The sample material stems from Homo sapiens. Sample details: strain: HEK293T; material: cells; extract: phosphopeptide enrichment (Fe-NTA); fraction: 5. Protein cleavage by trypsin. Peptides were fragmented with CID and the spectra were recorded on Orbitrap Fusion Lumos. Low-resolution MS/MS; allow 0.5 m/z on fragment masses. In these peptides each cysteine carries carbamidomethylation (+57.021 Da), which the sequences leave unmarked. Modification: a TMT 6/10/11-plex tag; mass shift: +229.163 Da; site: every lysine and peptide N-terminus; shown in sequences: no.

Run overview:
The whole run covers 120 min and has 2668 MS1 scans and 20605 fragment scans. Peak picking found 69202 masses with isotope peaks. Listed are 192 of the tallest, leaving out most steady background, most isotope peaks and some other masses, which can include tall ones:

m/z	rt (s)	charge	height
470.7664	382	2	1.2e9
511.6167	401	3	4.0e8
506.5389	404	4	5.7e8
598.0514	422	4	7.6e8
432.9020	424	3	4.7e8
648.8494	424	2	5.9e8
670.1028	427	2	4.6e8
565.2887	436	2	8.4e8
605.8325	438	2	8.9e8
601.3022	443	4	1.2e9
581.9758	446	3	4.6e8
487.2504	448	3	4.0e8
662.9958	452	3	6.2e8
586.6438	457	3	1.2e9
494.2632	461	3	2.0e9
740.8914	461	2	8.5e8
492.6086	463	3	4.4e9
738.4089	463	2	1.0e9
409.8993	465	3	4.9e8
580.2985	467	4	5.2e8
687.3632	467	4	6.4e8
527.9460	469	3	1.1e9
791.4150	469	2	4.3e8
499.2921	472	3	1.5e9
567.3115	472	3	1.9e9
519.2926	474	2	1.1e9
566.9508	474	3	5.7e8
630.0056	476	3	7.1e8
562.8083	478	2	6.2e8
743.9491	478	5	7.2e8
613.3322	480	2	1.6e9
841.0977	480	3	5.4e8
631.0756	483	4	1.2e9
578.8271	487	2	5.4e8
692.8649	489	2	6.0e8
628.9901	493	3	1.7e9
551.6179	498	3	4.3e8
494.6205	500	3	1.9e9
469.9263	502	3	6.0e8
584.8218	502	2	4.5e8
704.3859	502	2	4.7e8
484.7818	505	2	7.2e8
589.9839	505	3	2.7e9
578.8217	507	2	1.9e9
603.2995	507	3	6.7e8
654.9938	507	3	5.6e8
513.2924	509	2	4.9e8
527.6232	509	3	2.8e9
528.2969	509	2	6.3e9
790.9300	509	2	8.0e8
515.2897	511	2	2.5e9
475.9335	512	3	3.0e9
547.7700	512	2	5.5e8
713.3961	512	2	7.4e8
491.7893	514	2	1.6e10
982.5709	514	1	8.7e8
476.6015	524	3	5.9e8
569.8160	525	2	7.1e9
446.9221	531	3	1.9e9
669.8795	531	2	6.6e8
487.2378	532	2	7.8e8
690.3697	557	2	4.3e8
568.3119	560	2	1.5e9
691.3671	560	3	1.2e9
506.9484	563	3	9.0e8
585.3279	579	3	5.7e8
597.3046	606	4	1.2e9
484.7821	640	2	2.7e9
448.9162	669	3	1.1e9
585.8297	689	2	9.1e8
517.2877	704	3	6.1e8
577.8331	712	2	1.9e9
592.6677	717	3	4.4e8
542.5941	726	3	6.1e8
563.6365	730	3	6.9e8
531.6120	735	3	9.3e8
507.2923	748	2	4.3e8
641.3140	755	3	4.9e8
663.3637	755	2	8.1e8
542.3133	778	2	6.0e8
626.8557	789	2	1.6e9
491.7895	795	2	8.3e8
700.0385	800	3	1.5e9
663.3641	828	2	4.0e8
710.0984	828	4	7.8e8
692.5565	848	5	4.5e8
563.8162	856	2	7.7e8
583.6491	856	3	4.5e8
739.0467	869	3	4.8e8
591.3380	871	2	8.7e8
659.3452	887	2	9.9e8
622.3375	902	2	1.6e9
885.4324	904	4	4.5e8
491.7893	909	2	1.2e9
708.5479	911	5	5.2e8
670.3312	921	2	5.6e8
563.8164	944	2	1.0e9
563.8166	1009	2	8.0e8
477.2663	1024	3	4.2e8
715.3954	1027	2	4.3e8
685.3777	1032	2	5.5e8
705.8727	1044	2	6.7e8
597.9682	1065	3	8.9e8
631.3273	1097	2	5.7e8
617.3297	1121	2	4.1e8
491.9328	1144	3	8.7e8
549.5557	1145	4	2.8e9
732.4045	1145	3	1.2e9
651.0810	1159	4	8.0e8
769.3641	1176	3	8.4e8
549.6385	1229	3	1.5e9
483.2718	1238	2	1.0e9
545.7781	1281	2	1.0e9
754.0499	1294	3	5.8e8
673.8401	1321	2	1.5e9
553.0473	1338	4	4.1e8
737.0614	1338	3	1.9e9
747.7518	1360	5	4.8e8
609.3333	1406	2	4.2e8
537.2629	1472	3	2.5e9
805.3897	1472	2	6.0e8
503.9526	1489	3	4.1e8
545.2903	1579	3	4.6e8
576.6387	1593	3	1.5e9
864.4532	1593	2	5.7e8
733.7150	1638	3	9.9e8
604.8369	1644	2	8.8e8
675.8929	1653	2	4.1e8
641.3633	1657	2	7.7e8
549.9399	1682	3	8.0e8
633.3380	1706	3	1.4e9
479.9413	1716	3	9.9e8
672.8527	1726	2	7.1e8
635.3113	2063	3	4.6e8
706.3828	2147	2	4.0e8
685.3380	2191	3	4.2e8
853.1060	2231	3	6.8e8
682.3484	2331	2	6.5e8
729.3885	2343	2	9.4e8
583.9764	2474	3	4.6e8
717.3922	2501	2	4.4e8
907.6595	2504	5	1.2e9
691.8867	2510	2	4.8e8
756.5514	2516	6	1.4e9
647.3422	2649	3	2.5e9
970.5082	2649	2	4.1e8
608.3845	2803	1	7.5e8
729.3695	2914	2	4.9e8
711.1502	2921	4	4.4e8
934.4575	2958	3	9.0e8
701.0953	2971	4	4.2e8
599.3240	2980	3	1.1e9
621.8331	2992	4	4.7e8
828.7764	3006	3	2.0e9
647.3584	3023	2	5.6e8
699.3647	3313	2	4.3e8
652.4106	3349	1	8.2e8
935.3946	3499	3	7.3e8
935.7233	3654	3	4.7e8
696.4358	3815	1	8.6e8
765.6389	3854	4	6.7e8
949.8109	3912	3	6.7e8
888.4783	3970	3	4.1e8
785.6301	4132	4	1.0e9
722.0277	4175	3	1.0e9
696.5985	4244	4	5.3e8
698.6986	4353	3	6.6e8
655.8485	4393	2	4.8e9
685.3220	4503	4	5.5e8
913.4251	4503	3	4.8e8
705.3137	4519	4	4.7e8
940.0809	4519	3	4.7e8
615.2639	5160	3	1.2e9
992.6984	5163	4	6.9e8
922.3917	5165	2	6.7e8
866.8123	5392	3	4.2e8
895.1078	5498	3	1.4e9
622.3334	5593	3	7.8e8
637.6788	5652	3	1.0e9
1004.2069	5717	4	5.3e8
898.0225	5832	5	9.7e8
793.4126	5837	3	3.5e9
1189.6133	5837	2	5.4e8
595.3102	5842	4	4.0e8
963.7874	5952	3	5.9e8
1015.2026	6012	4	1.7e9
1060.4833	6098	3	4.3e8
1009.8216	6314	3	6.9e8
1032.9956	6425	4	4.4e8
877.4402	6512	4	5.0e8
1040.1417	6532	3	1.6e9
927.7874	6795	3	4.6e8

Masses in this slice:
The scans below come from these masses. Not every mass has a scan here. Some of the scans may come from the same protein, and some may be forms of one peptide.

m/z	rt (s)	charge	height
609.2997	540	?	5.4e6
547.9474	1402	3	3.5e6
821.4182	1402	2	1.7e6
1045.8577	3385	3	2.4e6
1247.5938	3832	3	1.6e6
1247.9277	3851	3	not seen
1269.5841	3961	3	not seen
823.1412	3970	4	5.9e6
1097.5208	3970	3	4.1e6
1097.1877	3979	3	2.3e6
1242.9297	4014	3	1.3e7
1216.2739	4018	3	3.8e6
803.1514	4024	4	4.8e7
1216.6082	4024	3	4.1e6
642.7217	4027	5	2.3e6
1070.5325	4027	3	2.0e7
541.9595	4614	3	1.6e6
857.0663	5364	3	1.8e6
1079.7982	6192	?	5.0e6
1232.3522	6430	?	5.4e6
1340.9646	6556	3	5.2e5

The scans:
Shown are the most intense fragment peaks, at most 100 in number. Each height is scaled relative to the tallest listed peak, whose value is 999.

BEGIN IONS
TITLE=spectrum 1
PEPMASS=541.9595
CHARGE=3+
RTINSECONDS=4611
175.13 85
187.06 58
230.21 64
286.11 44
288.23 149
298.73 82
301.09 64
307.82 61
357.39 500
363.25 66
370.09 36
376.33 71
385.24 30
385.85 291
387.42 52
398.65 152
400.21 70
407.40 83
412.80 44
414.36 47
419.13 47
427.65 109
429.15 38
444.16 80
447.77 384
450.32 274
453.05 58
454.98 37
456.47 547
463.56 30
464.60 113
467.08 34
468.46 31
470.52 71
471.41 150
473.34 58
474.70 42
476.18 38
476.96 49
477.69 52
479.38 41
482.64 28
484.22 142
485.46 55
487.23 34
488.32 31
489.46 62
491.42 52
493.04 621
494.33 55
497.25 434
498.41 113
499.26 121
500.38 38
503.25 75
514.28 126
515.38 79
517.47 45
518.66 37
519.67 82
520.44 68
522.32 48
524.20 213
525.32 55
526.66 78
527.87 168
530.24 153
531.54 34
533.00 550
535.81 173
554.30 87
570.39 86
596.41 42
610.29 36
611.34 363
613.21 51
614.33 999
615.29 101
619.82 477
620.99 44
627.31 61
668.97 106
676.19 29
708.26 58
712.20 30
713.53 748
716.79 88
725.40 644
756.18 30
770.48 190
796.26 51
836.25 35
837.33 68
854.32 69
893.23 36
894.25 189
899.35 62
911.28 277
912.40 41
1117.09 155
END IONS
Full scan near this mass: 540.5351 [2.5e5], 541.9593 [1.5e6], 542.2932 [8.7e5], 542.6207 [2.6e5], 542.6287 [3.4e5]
Annotation: y1 (175.13), y2 (288.23), y3 (387.42), y4 (554.30), y5 (611.34), y6^2+ (363.25), y7 (854.32), y7^2+ (427.65), y8 (911.28), y8^2+ (456.47), b2 (414.36), b4 (614.33), b5 (713.53), b5^2+ (357.39), b6 (770.48), b6^2+ (385.85), b7^2+ (450.32), b9^2+ (535.81), b11^2+ (668.97), y8-98^2+ (407.40), b4-18 (596.41), b10-98^2+ (570.39), y6 or b12^2+ (725.40), b4 iso1 (615.29), y8 iso1 (912.40)
First choice: LATVVGENGS(ph)VLR, probability 0.99
From: Inner centromere protein (INCENP, Q9NQS7)

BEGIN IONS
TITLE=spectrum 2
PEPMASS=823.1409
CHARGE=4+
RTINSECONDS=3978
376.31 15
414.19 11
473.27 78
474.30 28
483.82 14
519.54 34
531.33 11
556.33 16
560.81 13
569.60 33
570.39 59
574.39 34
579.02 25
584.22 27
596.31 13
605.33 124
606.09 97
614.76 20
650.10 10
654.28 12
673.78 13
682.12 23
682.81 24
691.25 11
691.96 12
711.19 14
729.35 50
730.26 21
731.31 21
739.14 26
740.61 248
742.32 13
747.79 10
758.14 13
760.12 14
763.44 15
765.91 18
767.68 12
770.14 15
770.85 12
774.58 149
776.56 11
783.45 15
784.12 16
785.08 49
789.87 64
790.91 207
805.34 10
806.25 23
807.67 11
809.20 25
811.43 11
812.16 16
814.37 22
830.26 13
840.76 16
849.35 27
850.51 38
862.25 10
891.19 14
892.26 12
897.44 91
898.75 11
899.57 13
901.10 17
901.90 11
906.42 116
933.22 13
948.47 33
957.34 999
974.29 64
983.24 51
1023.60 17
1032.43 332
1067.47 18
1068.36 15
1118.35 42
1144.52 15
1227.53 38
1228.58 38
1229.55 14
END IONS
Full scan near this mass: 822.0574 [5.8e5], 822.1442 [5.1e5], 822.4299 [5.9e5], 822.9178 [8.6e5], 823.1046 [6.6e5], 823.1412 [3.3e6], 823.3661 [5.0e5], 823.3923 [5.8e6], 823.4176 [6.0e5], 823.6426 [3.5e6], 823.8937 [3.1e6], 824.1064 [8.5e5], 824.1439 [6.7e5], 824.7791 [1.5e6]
Annotation: y2 (473.27), y10^2+ (740.61), y16^2+ (1032.43), b5 (729.35), b7 (897.44), b11 (1227.53), b16^2+ (849.35), b17^2+ (906.42), y2 iso1 (474.30), b5 iso1 (730.26)
First choice: TLSPTPASATAPTSQGIPTS(ph)DEEST(ph)PK, probability 0.25 / TLSPTPASATAPTSQGIPTSDEES(ph)T(ph)PK, probability 0.20 / TLSPTPASATAPTSQGIPT(ph)SDEEST(ph)PK, probability 0.15 / TLSPTPASATAPTSQGIPTS(ph)DEES(ph)TPK, probability 0.10
The fragments leave the site open.
From: Inner centromere protein (INCENP, Q9NQS7), if the peptide is right

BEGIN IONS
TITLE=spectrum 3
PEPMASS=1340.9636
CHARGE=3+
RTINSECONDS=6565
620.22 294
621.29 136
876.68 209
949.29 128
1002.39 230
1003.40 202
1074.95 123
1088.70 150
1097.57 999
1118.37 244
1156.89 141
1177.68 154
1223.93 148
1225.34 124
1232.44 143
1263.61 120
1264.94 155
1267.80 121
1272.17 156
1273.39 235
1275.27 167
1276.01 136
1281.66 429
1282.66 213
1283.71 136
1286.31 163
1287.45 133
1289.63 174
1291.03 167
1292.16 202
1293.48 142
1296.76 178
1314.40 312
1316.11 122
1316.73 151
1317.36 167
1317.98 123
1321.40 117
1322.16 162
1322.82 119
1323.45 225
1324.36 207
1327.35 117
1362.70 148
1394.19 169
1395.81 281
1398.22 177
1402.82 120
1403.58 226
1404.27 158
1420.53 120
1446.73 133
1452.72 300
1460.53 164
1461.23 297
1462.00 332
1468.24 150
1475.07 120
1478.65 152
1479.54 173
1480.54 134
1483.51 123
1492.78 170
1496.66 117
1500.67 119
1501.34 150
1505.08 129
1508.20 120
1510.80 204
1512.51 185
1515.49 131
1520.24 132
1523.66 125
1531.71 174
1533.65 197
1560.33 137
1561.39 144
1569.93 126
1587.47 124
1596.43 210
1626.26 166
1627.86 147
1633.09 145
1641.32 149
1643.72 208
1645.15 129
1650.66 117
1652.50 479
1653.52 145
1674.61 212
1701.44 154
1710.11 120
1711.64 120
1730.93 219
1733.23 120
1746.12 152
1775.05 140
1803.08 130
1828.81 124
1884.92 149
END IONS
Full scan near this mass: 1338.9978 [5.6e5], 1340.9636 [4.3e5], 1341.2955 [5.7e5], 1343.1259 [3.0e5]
Annotation: none
First choice: unknown

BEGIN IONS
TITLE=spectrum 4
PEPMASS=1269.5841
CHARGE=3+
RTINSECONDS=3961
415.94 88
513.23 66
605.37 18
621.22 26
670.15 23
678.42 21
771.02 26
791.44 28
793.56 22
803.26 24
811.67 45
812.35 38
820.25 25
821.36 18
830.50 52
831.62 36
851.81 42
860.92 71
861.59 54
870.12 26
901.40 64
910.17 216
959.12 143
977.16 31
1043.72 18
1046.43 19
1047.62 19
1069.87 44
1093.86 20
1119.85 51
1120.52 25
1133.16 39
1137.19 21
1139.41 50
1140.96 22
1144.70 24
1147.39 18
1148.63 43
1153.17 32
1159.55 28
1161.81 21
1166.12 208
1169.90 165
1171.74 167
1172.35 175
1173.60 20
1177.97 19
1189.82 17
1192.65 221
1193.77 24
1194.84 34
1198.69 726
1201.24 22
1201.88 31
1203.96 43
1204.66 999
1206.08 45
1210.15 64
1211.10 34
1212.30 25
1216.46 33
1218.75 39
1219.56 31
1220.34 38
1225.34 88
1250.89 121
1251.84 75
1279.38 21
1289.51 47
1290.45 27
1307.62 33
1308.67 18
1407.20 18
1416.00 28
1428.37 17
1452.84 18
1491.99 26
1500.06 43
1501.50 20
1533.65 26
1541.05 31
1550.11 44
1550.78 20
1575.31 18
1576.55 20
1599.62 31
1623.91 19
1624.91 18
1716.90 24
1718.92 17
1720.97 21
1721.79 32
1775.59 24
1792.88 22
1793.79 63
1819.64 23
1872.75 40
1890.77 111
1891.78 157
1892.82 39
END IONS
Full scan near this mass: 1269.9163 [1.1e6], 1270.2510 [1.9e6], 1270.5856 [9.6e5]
Annotation: y3 (830.50), y3^2+ (415.94), y10 (1819.64), y11^2+ (959.12), b15 (1720.97), b15^2+ (860.92), b17 (1890.77), y8-18 (1533.65), y10-98 (1721.79), y16-98^2+ (1153.17), b3-98 (513.23), b5-18 (791.44), b17-98 (1792.88), b21-98^2+ (1137.19), y11-98^2+ or y10^2+ (910.17), y17^2+ or b22^2+ (1250.89), y3 iso1 (831.62), b17 iso1 (1891.78)
First choice: TLS(ph)PTPASATAPTSQGIPTS(ph)DEES(ph)T(ph)PKK, probability 0.45 / T(ph)LSPTPASATAPTSQGIPT(ph)S(ph)DEEST(ph)PKK, probability 0.20 / T(ph)LSPTPASATAPTSQGIPT(ph)SDEES(ph)T(ph)PKK, probability 0.05 / T(ph)LSPTPASATAPTSQGIPT(ph)S(ph)DEES(ph)TPKK, probability 0.05
The fragments leave the site open.
From: Inner centromere protein (INCENP, Q9NQS7), if the peptide is right

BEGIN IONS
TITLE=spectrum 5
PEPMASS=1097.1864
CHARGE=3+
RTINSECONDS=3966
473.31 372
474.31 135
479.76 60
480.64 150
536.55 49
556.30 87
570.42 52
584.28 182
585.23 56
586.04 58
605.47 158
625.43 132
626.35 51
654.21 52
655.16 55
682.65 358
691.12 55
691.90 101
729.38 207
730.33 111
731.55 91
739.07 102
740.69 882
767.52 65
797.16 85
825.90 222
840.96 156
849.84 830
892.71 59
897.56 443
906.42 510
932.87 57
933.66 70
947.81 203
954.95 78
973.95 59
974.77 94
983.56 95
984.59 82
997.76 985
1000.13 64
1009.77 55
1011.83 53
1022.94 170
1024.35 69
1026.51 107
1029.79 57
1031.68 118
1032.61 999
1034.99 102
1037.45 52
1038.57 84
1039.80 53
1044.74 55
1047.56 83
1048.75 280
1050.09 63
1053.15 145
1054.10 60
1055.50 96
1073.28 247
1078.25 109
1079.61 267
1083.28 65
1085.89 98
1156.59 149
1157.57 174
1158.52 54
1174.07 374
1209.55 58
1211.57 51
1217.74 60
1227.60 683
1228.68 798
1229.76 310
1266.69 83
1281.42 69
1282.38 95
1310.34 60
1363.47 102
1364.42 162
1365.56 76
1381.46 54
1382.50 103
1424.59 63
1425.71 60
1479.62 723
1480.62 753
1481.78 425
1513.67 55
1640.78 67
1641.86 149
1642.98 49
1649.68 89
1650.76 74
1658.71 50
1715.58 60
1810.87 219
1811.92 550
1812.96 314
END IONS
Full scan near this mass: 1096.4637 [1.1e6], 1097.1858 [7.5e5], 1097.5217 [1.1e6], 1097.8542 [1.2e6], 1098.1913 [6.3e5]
Annotation: y2 (473.31), y3 (654.21), y8 (1281.42), y9 (1382.50), y9^2+ (691.90), y10 (1479.62), y12 (1649.68), y14^2+ (932.87), y15^2+ (983.56), y26^2+ (1480.62), b5 (729.38), b7 (897.56), b9 (1055.50), b10 (1156.59), b11 (1227.60), b15 (1640.78), b16^2+ (849.84), b17 (1810.87), b17^2+ (906.42), b20^2+ (1048.75), y3-98 (556.30), y9-18 (1364.42), y10-98 (1381.46), y16-18^2+ (1022.94), b11-18 (1209.55), y2 iso1 (474.31), b5 iso1 (730.33), y12 iso1 (1650.76)
First choice: TLSPTPASATAPTSQGIPTSDEES(ph)T(ph)PK, probability 0.85 / TLSPTPASATAPTSQGIPTS(ph)DEEST(ph)PK, probability 0.10
The fragments leave the site open.
From: Inner centromere protein (INCENP, Q9NQS7)

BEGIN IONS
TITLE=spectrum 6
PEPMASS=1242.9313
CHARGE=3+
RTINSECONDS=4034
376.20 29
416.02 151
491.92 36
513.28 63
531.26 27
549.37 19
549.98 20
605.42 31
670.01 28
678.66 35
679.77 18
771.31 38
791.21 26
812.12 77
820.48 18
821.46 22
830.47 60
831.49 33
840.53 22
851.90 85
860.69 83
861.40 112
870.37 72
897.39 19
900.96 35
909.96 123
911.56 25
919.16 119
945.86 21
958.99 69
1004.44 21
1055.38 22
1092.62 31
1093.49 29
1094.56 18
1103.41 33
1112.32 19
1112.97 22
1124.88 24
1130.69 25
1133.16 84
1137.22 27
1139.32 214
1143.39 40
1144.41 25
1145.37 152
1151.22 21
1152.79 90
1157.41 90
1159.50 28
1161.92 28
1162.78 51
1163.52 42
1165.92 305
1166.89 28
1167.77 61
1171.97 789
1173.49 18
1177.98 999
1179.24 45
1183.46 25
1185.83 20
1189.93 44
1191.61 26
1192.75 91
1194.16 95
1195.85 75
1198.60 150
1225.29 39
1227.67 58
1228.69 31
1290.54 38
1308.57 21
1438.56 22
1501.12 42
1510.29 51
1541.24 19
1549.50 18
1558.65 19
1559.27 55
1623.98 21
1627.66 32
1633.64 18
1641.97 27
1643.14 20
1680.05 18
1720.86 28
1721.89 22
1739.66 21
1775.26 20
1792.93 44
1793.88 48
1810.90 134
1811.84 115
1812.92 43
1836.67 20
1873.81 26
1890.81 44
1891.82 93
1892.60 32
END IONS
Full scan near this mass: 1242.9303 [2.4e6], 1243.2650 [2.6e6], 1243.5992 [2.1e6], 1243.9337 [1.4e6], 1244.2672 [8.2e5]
Annotation: y1 (376.20), y3 (830.47), y3^2+ (416.02), y5^2+ (549.98), y6 (1227.67), y10 (1739.66), y11^2+ (919.16), y27^3+ (1133.16), b3 (531.26), b15 (1720.86), b15^2+ (861.40), b17 (1890.81), y10-98^2+ (821.46), y16-98^2+ (1112.97), y24-98^2+ (1501.12), b3-18 (513.28), b15-98^2+ (812.12), b15-18^2+ (851.90), b16-98^2+ (840.53), b17-98 (1792.93), b21-98^2+ (1137.22), y3 iso1 (831.49), y6 iso1 (1228.69), b15 iso1 (1721.89), b17-98 iso1 (1793.88)
First choice: TLSPT(ph)PASATAPTSQGIPT(ph)SDEEST(ph)PKK, probability 0.20 / TLS(ph)PTPASATAPTSQGIPT(ph)SDEEST(ph)PKK, probability 0.20 / TLSPTPAS(ph)ATAPTSQGIPT(ph)SDEEST(ph)PKK, probability 0.20 / TLSPTPASAT(ph)APTSQGIPT(ph)SDEEST(ph)PKK, probability 0.15
The fragments leave the site open.
From: Inner centromere protein (INCENP, Q9NQS7), if the peptide is right

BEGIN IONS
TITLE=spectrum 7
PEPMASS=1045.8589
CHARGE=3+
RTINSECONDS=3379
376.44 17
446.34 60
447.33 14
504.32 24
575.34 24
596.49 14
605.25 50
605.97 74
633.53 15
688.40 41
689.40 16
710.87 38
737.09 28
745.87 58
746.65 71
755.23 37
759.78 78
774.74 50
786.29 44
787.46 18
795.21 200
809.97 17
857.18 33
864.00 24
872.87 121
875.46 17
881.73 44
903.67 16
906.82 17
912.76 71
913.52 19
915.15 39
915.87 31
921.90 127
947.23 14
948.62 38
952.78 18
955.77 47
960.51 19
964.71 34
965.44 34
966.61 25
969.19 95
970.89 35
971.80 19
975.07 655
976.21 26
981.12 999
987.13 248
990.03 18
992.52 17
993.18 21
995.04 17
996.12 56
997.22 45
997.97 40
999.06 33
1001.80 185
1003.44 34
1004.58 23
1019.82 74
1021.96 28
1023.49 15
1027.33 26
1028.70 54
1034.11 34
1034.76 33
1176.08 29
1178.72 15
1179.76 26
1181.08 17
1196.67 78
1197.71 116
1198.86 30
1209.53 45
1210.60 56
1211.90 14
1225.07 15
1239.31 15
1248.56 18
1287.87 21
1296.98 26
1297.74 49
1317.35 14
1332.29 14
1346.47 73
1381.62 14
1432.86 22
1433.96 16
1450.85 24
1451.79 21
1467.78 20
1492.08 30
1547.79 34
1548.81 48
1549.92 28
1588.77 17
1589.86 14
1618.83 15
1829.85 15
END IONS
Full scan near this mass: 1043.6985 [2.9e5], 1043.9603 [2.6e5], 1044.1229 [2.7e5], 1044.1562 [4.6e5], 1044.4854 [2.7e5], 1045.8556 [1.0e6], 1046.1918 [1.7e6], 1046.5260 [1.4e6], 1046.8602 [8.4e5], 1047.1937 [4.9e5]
Annotation: y2 (504.32), y3 (575.34), y4 (688.40), y9 (1196.67), y11 (1450.85), y12 (1547.79), y13 (1618.83), b2 (446.34), b7 (1003.44), b12 (1588.77), b12^2+ (795.21), y9-17 (1179.76), y22-98^2+ (1296.98), b9-98 (1209.53), b9-98^2+ (605.25), b12-98^2+ (745.87), b15-98^2+ (921.90), b2 iso1 (447.33), y4 iso1 (689.40), b7 iso1 (1004.58), y11 iso1 (1451.79), b12 iso1 (1589.86)
First choice: TDSQSVRHS(ph)PIAPSS(ph)PSPQVLAQK, probability 0.75 / TDSQSVRHS(ph)PIAPSSPS(ph)PQVLAQK, probability 0.10 / TDS(ph)QSVRHSPIAPSS(ph)PSPQVLAQK, probability 0.05
The fragments leave the site open.
From: Inner centromere protein (INCENP, Q9NQS7)

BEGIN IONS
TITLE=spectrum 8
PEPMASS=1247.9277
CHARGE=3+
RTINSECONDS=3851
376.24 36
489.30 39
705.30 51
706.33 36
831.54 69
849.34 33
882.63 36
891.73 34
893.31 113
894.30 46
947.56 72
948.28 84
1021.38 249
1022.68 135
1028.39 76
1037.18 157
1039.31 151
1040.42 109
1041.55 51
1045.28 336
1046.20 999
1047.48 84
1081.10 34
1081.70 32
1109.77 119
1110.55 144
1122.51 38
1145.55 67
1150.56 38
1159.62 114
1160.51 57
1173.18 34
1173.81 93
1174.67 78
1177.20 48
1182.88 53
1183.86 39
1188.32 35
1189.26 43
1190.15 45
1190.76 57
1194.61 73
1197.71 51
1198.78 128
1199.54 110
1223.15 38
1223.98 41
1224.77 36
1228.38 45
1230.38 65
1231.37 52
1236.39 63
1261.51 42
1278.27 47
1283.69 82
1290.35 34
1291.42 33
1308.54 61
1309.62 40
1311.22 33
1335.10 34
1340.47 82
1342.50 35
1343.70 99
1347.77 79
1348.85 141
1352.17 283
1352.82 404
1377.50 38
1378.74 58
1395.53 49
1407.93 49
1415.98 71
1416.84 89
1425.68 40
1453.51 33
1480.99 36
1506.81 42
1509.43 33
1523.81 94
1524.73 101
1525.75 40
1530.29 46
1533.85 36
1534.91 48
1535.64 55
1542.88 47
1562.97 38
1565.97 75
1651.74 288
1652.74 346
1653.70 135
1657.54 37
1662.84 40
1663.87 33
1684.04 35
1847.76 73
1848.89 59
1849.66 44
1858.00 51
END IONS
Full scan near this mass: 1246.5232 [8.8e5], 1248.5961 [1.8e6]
Annotation: y1 (376.24), y2 (489.30), y4 (705.30), y7 (1045.28), y9 (1261.51), y12 (1534.91), y14 (1662.84), y18^2+ (1046.20), y19^2+ (1081.70), y20^2+ (1109.77), y21^2+ (1145.55), y22^2+ (1173.81), y26^2+ (1352.17), y30^2+ (1565.97), b7 (1039.31), b10 (1308.54), b11 (1395.53), b13 (1523.81), b15 (1651.74), b17 (1847.76), b23^2+ (1197.71), y18-18^2+ (1037.18), b6-18 (893.31), b7-18 (1021.38), b13-98 (1425.68), y16^2+ or y6 (948.28), b27-98^2+ or y10 (1348.85), b7 iso1 (1040.42), b10 iso1 (1309.62), b13 iso1 (1524.73), b15 iso1 (1652.74), y14 iso1 (1663.87), b17 iso1 (1848.89)
First choice: NT(ph)SPTTQPTASGAGAPVMTGAGESTN(deam)PENSELK, probability 0.60 / NTS(ph)PTTQPTASGAGAPVMTGAGESTNPENSELK picked at isotope +1, probability 0.20
From: Transcription factor GATA-6 (GATA6, Q92908), if the peptide is right

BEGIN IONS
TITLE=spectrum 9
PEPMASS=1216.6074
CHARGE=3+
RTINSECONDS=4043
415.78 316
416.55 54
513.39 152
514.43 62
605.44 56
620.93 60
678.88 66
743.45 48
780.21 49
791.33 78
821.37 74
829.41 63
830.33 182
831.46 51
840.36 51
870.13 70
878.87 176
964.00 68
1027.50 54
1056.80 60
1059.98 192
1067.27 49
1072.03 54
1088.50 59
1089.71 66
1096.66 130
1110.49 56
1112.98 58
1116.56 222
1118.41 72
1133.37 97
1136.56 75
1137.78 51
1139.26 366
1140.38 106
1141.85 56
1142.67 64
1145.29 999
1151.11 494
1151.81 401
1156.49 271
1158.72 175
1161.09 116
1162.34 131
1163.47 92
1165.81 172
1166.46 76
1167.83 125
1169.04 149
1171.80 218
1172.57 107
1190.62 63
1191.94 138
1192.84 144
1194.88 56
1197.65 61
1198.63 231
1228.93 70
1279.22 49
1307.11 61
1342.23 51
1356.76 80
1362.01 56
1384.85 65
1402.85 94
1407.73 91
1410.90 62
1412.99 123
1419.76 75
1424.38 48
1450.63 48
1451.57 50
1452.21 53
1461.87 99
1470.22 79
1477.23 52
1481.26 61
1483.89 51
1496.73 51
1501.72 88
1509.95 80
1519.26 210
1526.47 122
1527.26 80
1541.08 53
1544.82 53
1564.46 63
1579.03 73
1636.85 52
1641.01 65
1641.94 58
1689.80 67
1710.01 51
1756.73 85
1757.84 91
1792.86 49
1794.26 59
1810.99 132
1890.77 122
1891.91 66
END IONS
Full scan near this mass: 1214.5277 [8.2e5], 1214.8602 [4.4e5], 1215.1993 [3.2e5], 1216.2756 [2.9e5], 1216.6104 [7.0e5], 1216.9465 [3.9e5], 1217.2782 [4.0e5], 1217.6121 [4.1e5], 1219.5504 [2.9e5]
Annotation: y3^2+ (415.78), y7 (1356.76), y7^2+ (678.88), y11 (1756.73), y11^2+ (878.87), y13^2+ (964.00), y23^2+ (1419.76), y25^2+ (1519.26), b17 (1890.77), b20^2+ (1088.50), y25-18^2+ (1509.95), b3-98 (513.39), b5-18 (791.33), b13-98 (1407.73), b16-98^2+ (840.36), b17-98 (1792.86), b3-98 iso1 (514.43), y11 iso1 (1757.84), b17 iso1 (1891.91)
First choice: TLS(ph)PTPASATAPTSQGIPTSDEEST(ph)PKK picked at isotope +1, probability 0.50 / TLS(ph)PTPASATAPTSQGIPTSDEES(ph)TPKK picked at isotope +1, probability 0.15 / T(ph)LSPTPASATAPTSQGIPTSDEEST(ph)PKK picked at isotope +1, probability 0.10
The fragments leave the site open.
From: Inner centromere protein (INCENP, Q9NQS7), if the peptide is right

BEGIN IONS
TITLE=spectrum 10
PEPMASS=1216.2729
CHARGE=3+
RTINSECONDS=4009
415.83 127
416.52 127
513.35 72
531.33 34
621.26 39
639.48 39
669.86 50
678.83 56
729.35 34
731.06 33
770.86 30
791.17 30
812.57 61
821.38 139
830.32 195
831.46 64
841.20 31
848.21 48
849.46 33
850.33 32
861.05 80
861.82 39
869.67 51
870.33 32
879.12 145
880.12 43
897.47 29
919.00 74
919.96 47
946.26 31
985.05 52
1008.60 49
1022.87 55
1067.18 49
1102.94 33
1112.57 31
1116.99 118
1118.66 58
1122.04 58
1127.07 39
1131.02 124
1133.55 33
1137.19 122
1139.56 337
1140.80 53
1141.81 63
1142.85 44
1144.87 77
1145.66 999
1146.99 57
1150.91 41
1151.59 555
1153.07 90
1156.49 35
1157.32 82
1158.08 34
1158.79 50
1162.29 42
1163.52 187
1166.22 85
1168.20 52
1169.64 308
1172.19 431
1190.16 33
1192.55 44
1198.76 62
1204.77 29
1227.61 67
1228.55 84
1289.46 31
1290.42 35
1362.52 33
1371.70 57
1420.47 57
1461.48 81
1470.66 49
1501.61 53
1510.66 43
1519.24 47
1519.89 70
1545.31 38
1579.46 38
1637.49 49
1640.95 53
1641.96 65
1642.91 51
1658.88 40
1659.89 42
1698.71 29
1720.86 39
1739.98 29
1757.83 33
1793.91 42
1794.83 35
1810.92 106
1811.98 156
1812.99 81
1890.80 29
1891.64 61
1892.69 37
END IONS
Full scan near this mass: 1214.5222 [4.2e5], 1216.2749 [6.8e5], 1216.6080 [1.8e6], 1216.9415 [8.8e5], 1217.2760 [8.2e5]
Annotation: y3 (830.32), y3^2+ (415.83), y10 (1739.98), y27^2+ (1658.88), b3 (531.33), b5 (729.35), b7 (897.47), b11 (1227.61), b15 (1640.95), b17 (1810.92), y7-98^2+ (669.86), y9-98^2+ (770.86), y10-98 (1641.96), y16-18^2+ (1153.07), y24-98^2+ (1461.48), b3-18 (513.35), b15^2+ or y10-98^2+ (821.38), y3 iso1 (831.46), y10-98 iso1 (1642.91)
First choice: TLSPTPASATAPTSQGIPTSDEES(ph)T(ph)PKK, probability 0.30 / TLSPTPASATAPTSQGIPTS(ph)DEEST(ph)PKK, probability 0.30 / TLSPTPASATAPTSQGIPT(ph)SDEEST(ph)PKK, probability 0.10 / TLSPTPASATAPTSQGIPTS(ph)DEES(ph)TPKK, probability 0.05
The fragments leave the site open.
From: Inner centromere protein (INCENP, Q9NQS7)

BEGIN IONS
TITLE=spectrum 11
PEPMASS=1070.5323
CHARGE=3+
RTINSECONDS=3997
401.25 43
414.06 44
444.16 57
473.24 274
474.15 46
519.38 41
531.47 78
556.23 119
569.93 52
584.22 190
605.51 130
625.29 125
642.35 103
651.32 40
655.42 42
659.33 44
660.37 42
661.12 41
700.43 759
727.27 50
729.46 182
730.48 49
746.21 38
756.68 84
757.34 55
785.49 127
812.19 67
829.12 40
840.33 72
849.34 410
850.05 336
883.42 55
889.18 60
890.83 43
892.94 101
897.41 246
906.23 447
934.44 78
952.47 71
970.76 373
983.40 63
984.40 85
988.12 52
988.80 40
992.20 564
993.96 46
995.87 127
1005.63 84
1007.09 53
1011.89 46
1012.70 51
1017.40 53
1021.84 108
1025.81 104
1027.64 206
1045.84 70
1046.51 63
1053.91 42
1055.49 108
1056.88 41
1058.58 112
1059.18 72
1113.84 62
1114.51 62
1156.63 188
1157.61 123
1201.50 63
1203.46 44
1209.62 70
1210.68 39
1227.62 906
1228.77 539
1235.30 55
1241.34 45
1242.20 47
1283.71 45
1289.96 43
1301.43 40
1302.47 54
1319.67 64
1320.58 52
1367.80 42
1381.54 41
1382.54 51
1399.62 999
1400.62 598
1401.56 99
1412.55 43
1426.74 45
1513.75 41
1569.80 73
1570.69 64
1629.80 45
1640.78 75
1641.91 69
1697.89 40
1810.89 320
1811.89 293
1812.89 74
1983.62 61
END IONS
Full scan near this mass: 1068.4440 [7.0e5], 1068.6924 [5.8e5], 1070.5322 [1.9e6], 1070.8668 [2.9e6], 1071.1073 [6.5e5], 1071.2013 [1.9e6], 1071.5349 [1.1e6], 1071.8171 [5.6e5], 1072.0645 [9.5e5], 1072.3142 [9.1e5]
Relative to scan 5, this peptide measures about 79.96 Da lighter. The peaks in common include that scan's b7, b9, b10, b11, b15, b17, b17^2+ and y2. Moved by the same mass, divided by the ion's charge: scan 5's y8 to 1201.50, y9 to 1302.47, y10 to 1399.62, y12 to 1569.80, y14^2+ to 892.94.
Annotation: y2 (473.24), y7 (1114.51), y8 (1201.50), y9 (1302.47), y10 (1399.62), y10^2+ (700.43), y12 (1569.80), y12^2+ (785.49), y14^2+ (892.94), y16^2+ (992.20), y17^2+ (1027.64), b2 (444.16), b5 (729.46), b7 (897.41), b8 (984.40), b9 (1055.49), b10 (1156.63), b11 (1227.62), b15 (1640.78), b16 (1697.89), b17 (1810.89), b17^2+ (906.23), y3-98 (556.23), y10-18 (1381.54), y10-17 (1382.54), y10-98^2+ (651.32), b11-18 (1209.62), b19-18^2+ (995.87), b14^2+ or y11^2+ (756.68), y13^2+ or b16^2+ (849.34), y2 iso1 (474.15), b5 iso1 (730.48), b10 iso1 (1157.61), b11-18 iso1 (1210.68), b11 iso1 (1228.77), y10 iso1 (1400.62), y12 iso1 (1570.69), b15 iso1 (1641.91), b17 iso1 (1811.89)
First choice: TLSPTPASATAPTSQGIPTSDEEST(ph)PK, probability 0.65 / TLSPTPASATAPTSQGIPTSDEES(ph)TPK, probability 0.25 / TLSPTPASATAPTSQGIPTS(ph)DEESTPK, probability 0.05
The fragments leave the site open.
From: Inner centromere protein (INCENP, Q9NQS7)

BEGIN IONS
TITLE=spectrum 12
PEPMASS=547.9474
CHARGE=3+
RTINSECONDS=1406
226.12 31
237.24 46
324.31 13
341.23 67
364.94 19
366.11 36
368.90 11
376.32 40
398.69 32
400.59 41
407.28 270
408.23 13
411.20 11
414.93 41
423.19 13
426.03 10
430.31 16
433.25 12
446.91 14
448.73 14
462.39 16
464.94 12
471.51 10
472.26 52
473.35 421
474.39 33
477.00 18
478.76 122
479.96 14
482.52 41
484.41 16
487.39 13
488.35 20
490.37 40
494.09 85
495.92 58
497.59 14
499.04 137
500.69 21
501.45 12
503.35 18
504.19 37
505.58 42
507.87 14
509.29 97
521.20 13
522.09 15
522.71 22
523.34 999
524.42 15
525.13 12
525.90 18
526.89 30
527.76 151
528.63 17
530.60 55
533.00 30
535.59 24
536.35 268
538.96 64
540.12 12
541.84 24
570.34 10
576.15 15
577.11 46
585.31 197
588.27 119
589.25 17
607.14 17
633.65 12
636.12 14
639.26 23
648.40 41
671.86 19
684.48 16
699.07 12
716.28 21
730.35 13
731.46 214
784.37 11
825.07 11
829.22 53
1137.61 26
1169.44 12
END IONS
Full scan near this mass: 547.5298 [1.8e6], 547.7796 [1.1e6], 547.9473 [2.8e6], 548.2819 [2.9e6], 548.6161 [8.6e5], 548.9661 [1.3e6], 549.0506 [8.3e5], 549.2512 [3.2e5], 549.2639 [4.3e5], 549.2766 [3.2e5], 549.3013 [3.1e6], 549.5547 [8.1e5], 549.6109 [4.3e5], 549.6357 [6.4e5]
Annotation: y1 (376.32), y2 (473.35), y2^2+ (237.24), y3 (588.27), y4 (716.28), y5^2+ (407.28), b3 (577.11), b4 (648.40), b5 (829.22), b7^2+ (527.76), b8^2+ (585.31), b5-98 (731.46), b5-98^2+ (366.11), b7-98^2+ (478.76), b8-98^2+ (536.35), y2 iso1 (474.39), y3 iso1 (589.25)
First choice: SLM(ox)AT(ph)PQDPK, probability 0.99
From: Inner centromere protein (INCENP, Q9NQS7)

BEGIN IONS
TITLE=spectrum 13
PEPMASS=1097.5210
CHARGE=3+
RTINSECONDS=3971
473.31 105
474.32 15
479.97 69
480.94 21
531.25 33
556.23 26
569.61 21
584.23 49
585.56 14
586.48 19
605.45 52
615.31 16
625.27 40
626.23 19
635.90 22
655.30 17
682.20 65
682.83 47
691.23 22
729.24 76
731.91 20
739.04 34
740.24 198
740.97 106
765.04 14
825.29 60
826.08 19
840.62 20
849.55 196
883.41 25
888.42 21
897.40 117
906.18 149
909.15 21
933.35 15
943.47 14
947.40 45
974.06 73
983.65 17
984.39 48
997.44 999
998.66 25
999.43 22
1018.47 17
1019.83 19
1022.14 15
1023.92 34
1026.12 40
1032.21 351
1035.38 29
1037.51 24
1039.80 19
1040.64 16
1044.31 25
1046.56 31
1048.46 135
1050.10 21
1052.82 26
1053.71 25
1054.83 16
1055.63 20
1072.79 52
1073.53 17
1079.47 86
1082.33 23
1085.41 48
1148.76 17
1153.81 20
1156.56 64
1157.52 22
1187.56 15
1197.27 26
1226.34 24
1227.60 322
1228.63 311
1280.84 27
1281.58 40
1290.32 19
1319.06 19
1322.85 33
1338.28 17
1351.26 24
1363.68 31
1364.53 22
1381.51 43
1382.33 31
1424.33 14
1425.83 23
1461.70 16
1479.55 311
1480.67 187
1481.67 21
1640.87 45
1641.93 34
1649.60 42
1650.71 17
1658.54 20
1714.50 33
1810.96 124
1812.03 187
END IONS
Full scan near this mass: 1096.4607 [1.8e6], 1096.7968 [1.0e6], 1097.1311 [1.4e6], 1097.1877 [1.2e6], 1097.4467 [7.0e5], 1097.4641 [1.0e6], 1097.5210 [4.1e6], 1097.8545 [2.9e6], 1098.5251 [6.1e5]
Annotation: y2 (473.31), y6 (1079.47), y10 (1479.55), y10^2+ (740.24), y12 (1649.60), y12^2+ (825.29), y16^2+ (1032.21), b3 (531.25), b5 (729.24), b7 (897.40), b8 (984.39), b9 (1055.63), b10 (1156.56), b11 (1227.60), b13 (1425.83), b15 (1640.87), b16^2+ (849.55), b17 (1810.96), b17^2+ (906.18), b20^2+ (1048.46), y3-98 (556.23), y10-98 (1381.51), y10-98^2+ (691.23), b9-18 (1037.51), y2 iso1 (474.32), b10 iso1 (1157.52), b11 iso1 (1228.63), y10-98 iso1 (1382.33), y10 iso1 (1480.67), b15 iso1 (1641.93), y12 iso1 (1650.71)
First choice: TLSPTPASATAPTSQGIPTSDEES(ph)T(ph)PK picked at isotope +1, probability 0.40 / TLSPTPASATAPTSQGIPTS(ph)DEEST(ph)PK picked at isotope +1, probability 0.40 / TLSPTPASATAPTSQGIPTS(ph)DEES(ph)TPK picked at isotope +1, probability 0.10 / TLSPTPASATAPTSQGIPT(ph)SDEEST(ph)PK picked at isotope +1, probability 0.05
The fragments leave the site open.
From: Inner centromere protein (INCENP, Q9NQS7)

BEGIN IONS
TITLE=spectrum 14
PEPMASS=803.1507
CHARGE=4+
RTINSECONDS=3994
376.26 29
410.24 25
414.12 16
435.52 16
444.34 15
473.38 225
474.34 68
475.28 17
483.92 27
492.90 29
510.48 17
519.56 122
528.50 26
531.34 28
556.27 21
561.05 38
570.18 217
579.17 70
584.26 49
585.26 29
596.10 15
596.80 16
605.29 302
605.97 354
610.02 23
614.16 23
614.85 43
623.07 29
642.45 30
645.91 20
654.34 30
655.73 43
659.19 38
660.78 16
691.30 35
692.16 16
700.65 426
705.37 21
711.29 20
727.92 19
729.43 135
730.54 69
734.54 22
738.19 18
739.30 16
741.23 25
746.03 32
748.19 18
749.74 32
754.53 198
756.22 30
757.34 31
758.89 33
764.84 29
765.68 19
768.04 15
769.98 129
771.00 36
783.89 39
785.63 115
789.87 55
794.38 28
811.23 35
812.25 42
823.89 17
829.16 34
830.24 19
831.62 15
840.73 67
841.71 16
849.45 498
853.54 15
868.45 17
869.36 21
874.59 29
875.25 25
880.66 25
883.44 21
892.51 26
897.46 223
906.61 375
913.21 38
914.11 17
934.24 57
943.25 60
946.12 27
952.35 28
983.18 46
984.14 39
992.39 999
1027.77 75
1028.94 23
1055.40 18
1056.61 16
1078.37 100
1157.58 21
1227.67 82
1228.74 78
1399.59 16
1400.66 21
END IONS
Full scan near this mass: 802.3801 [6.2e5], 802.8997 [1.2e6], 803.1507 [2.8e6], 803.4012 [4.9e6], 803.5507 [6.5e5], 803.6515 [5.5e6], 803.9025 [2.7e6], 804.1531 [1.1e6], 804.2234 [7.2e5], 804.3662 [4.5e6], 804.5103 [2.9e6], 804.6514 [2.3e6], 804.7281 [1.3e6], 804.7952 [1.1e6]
Compared with scan 5, this peptide measures about 79.96 Da lighter. The peaks in common include scan 5's b5, b7, b11, y2 and y3.
Annotation: y1 (376.26), y2 (473.38), y3 (654.34), y4 (741.23), y10^2+ (700.65), y12^2+ (785.63), y16^2+ (992.39), y18^2+ (1078.37), b3 (531.34), b5 (729.43), b7 (897.46), b11 (1227.67), y3-98 (556.27), y13^2+ or b16^2+ (849.45), y2 iso1 (474.34), b5 iso1 (730.54), b11 iso1 (1228.74)
First choice: TLSPTPASATAPTSQGIPTSDEEST(ph)PK, probability 0.85 / TLSPTPASATAPTSQGIPTSDEES(ph)TPK, probability 0.10
The fragments leave the site open.
From: Inner centromere protein (INCENP, Q9NQS7)

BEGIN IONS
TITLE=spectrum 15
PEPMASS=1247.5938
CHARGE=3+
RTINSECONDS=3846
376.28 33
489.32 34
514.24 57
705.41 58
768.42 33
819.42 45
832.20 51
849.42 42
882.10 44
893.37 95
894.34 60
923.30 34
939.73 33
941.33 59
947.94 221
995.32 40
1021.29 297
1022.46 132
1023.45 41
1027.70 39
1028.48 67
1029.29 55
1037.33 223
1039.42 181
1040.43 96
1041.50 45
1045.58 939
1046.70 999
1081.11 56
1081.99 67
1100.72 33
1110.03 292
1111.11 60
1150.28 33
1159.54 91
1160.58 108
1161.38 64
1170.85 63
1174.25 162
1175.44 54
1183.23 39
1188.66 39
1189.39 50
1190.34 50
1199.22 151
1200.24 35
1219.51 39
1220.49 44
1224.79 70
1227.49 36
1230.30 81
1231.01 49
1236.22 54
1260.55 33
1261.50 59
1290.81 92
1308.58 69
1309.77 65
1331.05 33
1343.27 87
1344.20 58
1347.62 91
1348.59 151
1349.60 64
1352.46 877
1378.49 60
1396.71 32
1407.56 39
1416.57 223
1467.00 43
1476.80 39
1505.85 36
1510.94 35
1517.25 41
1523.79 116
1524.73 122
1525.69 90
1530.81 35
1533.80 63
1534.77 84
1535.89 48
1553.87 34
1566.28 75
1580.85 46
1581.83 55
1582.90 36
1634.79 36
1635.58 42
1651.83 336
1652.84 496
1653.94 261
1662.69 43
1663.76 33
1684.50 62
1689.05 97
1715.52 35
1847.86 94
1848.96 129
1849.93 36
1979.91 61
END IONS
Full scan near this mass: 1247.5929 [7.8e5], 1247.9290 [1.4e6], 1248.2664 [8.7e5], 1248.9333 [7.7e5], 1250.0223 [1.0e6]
Annotation: y1 (376.28), y2 (489.32), y4 (705.41), y5 (819.42), y7 (1045.58), y8 (1159.54), y9 (1260.55), y10 (1347.62), y11 (1476.80), y12 (1533.80), y16^2+ (947.94), y19^2+ (1081.11), y20^2+ (1110.03), b7 (1039.42), b10 (1308.58), b13 (1523.79), b14 (1580.85), b15 (1651.83), b17 (1847.86), b3-98 (514.24), b6-18 (893.37), b7-18 (1021.29), b9-18 (1219.51), b26^2+ or b27-98^2+ (1348.59), b7 iso1 (1040.43), b10 iso1 (1309.77), b13 iso1 (1524.73), b14 iso1 (1581.83), b17 iso1 (1848.96)
First choice: NTS(ph)PTTQPTASGAGAPVMTGAGESTNPENSELK, probability 0.75 / NT(ph)SPTTQPTASGAGAPVMTGAGESTNPENSELK, probability 0.15 / NTSPT(ph)TQPTASGAGAPVMTGAGESTNPENSELK, probability 0.05
The fragments leave the site open.
From: Transcription factor GATA-6 (GATA6, Q92908)

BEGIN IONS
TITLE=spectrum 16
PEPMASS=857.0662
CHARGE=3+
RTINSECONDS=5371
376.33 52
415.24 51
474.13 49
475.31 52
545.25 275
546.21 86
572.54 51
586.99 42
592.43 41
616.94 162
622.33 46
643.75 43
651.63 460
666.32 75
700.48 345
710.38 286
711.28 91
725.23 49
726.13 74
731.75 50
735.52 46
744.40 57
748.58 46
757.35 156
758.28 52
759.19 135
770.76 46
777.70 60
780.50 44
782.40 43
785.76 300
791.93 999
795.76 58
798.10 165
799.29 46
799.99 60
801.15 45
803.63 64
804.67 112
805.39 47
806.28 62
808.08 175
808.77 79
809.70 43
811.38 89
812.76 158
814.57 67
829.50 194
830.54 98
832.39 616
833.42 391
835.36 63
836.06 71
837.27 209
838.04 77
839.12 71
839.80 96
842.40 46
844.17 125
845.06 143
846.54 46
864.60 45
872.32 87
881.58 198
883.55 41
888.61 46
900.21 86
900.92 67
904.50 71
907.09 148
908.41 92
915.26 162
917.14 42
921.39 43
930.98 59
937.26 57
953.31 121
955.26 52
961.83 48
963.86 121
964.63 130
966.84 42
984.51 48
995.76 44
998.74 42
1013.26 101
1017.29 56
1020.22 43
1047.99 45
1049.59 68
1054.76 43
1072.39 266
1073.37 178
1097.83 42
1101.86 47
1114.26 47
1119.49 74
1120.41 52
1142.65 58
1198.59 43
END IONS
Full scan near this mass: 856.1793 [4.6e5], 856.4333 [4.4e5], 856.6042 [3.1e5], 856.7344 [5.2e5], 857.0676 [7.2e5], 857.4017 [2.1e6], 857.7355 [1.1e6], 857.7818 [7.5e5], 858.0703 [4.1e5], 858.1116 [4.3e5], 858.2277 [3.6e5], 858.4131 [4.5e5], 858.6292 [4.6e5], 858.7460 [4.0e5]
Annotation: y4 (545.25), y6 (757.35), y7 (904.50), y9 (1072.39), y13^2+ (804.67), y15^2+ (881.58), b12^2+ (798.10), b14^2+ (907.09), b16^2+ (1013.26), b5-98 (710.38), b10-98^2+ (616.94), b11-98^2+ (700.48), b16-98^2+ (963.86), y15-98^2+ or y14^2+ (832.39), y4 iso1 (546.21), b5-98 iso1 (711.28), y6 iso1 (758.28), y9 iso1 (1073.37)
First choice: IAQVS(ph)PGPRDS(ph)PAFPDSPWR, probability 0.99
From: Inner centromere protein (INCENP, Q9NQS7)

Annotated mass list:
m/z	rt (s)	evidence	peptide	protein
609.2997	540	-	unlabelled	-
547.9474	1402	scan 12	SLM(ox)AT(ph)PQDPK	INCENP
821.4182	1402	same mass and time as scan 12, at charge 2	SLM(ox)AT(ph)PQDPK	INCENP
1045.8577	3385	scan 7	TDSQSVRHS(ph)PIAPSS(ph)PSPQVLAQK (site uncertain)	INCENP
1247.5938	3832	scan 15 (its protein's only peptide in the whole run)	NTS(ph)PTTQPTASGAGAPVMTGAGESTNPENSELK (site uncertain)	GATA6 (rests on one peptide)
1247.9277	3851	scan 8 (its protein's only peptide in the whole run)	NT(ph)SPTTQPTASGAGAPVMTGAGESTN(deam)PENSELK (uncertain)	GATA6, if the peptide is right (rests on one peptide)
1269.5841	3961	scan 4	TLS(ph)PTPASATAPTSQGIPTS(ph)DEES(ph)T(ph)PKK (only a guess)	INCENP, if the peptide is right
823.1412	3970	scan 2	TLSPTPASATAPTSQGIPTS(ph)DEEST(ph)PK (only a guess)	INCENP, if the peptide is right
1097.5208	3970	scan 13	TLSPTPASATAPTSQGIPTSDEES(ph)T(ph)PK picked at isotope +1 (site uncertain)	INCENP
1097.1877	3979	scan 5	TLSPTPASATAPTSQGIPTSDEES(ph)T(ph)PK (site uncertain)	INCENP
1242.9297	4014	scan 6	TLSPT(ph)PASATAPTSQGIPT(ph)SDEEST(ph)PKK (only a guess)	INCENP, if the peptide is right
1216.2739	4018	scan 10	TLSPTPASATAPTSQGIPTSDEES(ph)T(ph)PKK (site uncertain)	INCENP
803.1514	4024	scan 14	TLSPTPASATAPTSQGIPTSDEEST(ph)PK (site uncertain)	INCENP
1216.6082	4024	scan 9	TLS(ph)PTPASATAPTSQGIPTSDEEST(ph)PKK picked at isotope +1 (only a guess)	INCENP, if the peptide is right
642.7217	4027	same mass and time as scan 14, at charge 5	TLSPTPASATAPTSQGIPTSDEEST(ph)PK (site uncertain)	INCENP
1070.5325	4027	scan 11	TLSPTPASATAPTSQGIPTSDEEST(ph)PK (site uncertain)	INCENP
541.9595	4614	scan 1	LATVVGENGS(ph)VLR	INCENP
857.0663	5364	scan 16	IAQVS(ph)PGPRDS(ph)PAFPDSPWR	INCENP
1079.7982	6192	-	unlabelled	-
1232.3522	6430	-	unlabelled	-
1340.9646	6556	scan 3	unlabelled	-

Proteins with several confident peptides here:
- Scans 1, 5, 7, 10, 11, 12, 13, 14 and 16: 6 peptides of Inner centromere protein (INCENP, Q9NQS7). These scans cover residues 110-122, 195-222, 235-244, 259-278 and 298-321 of its 918 residues. Scans 2, 4, 6 and 9 may belong here too.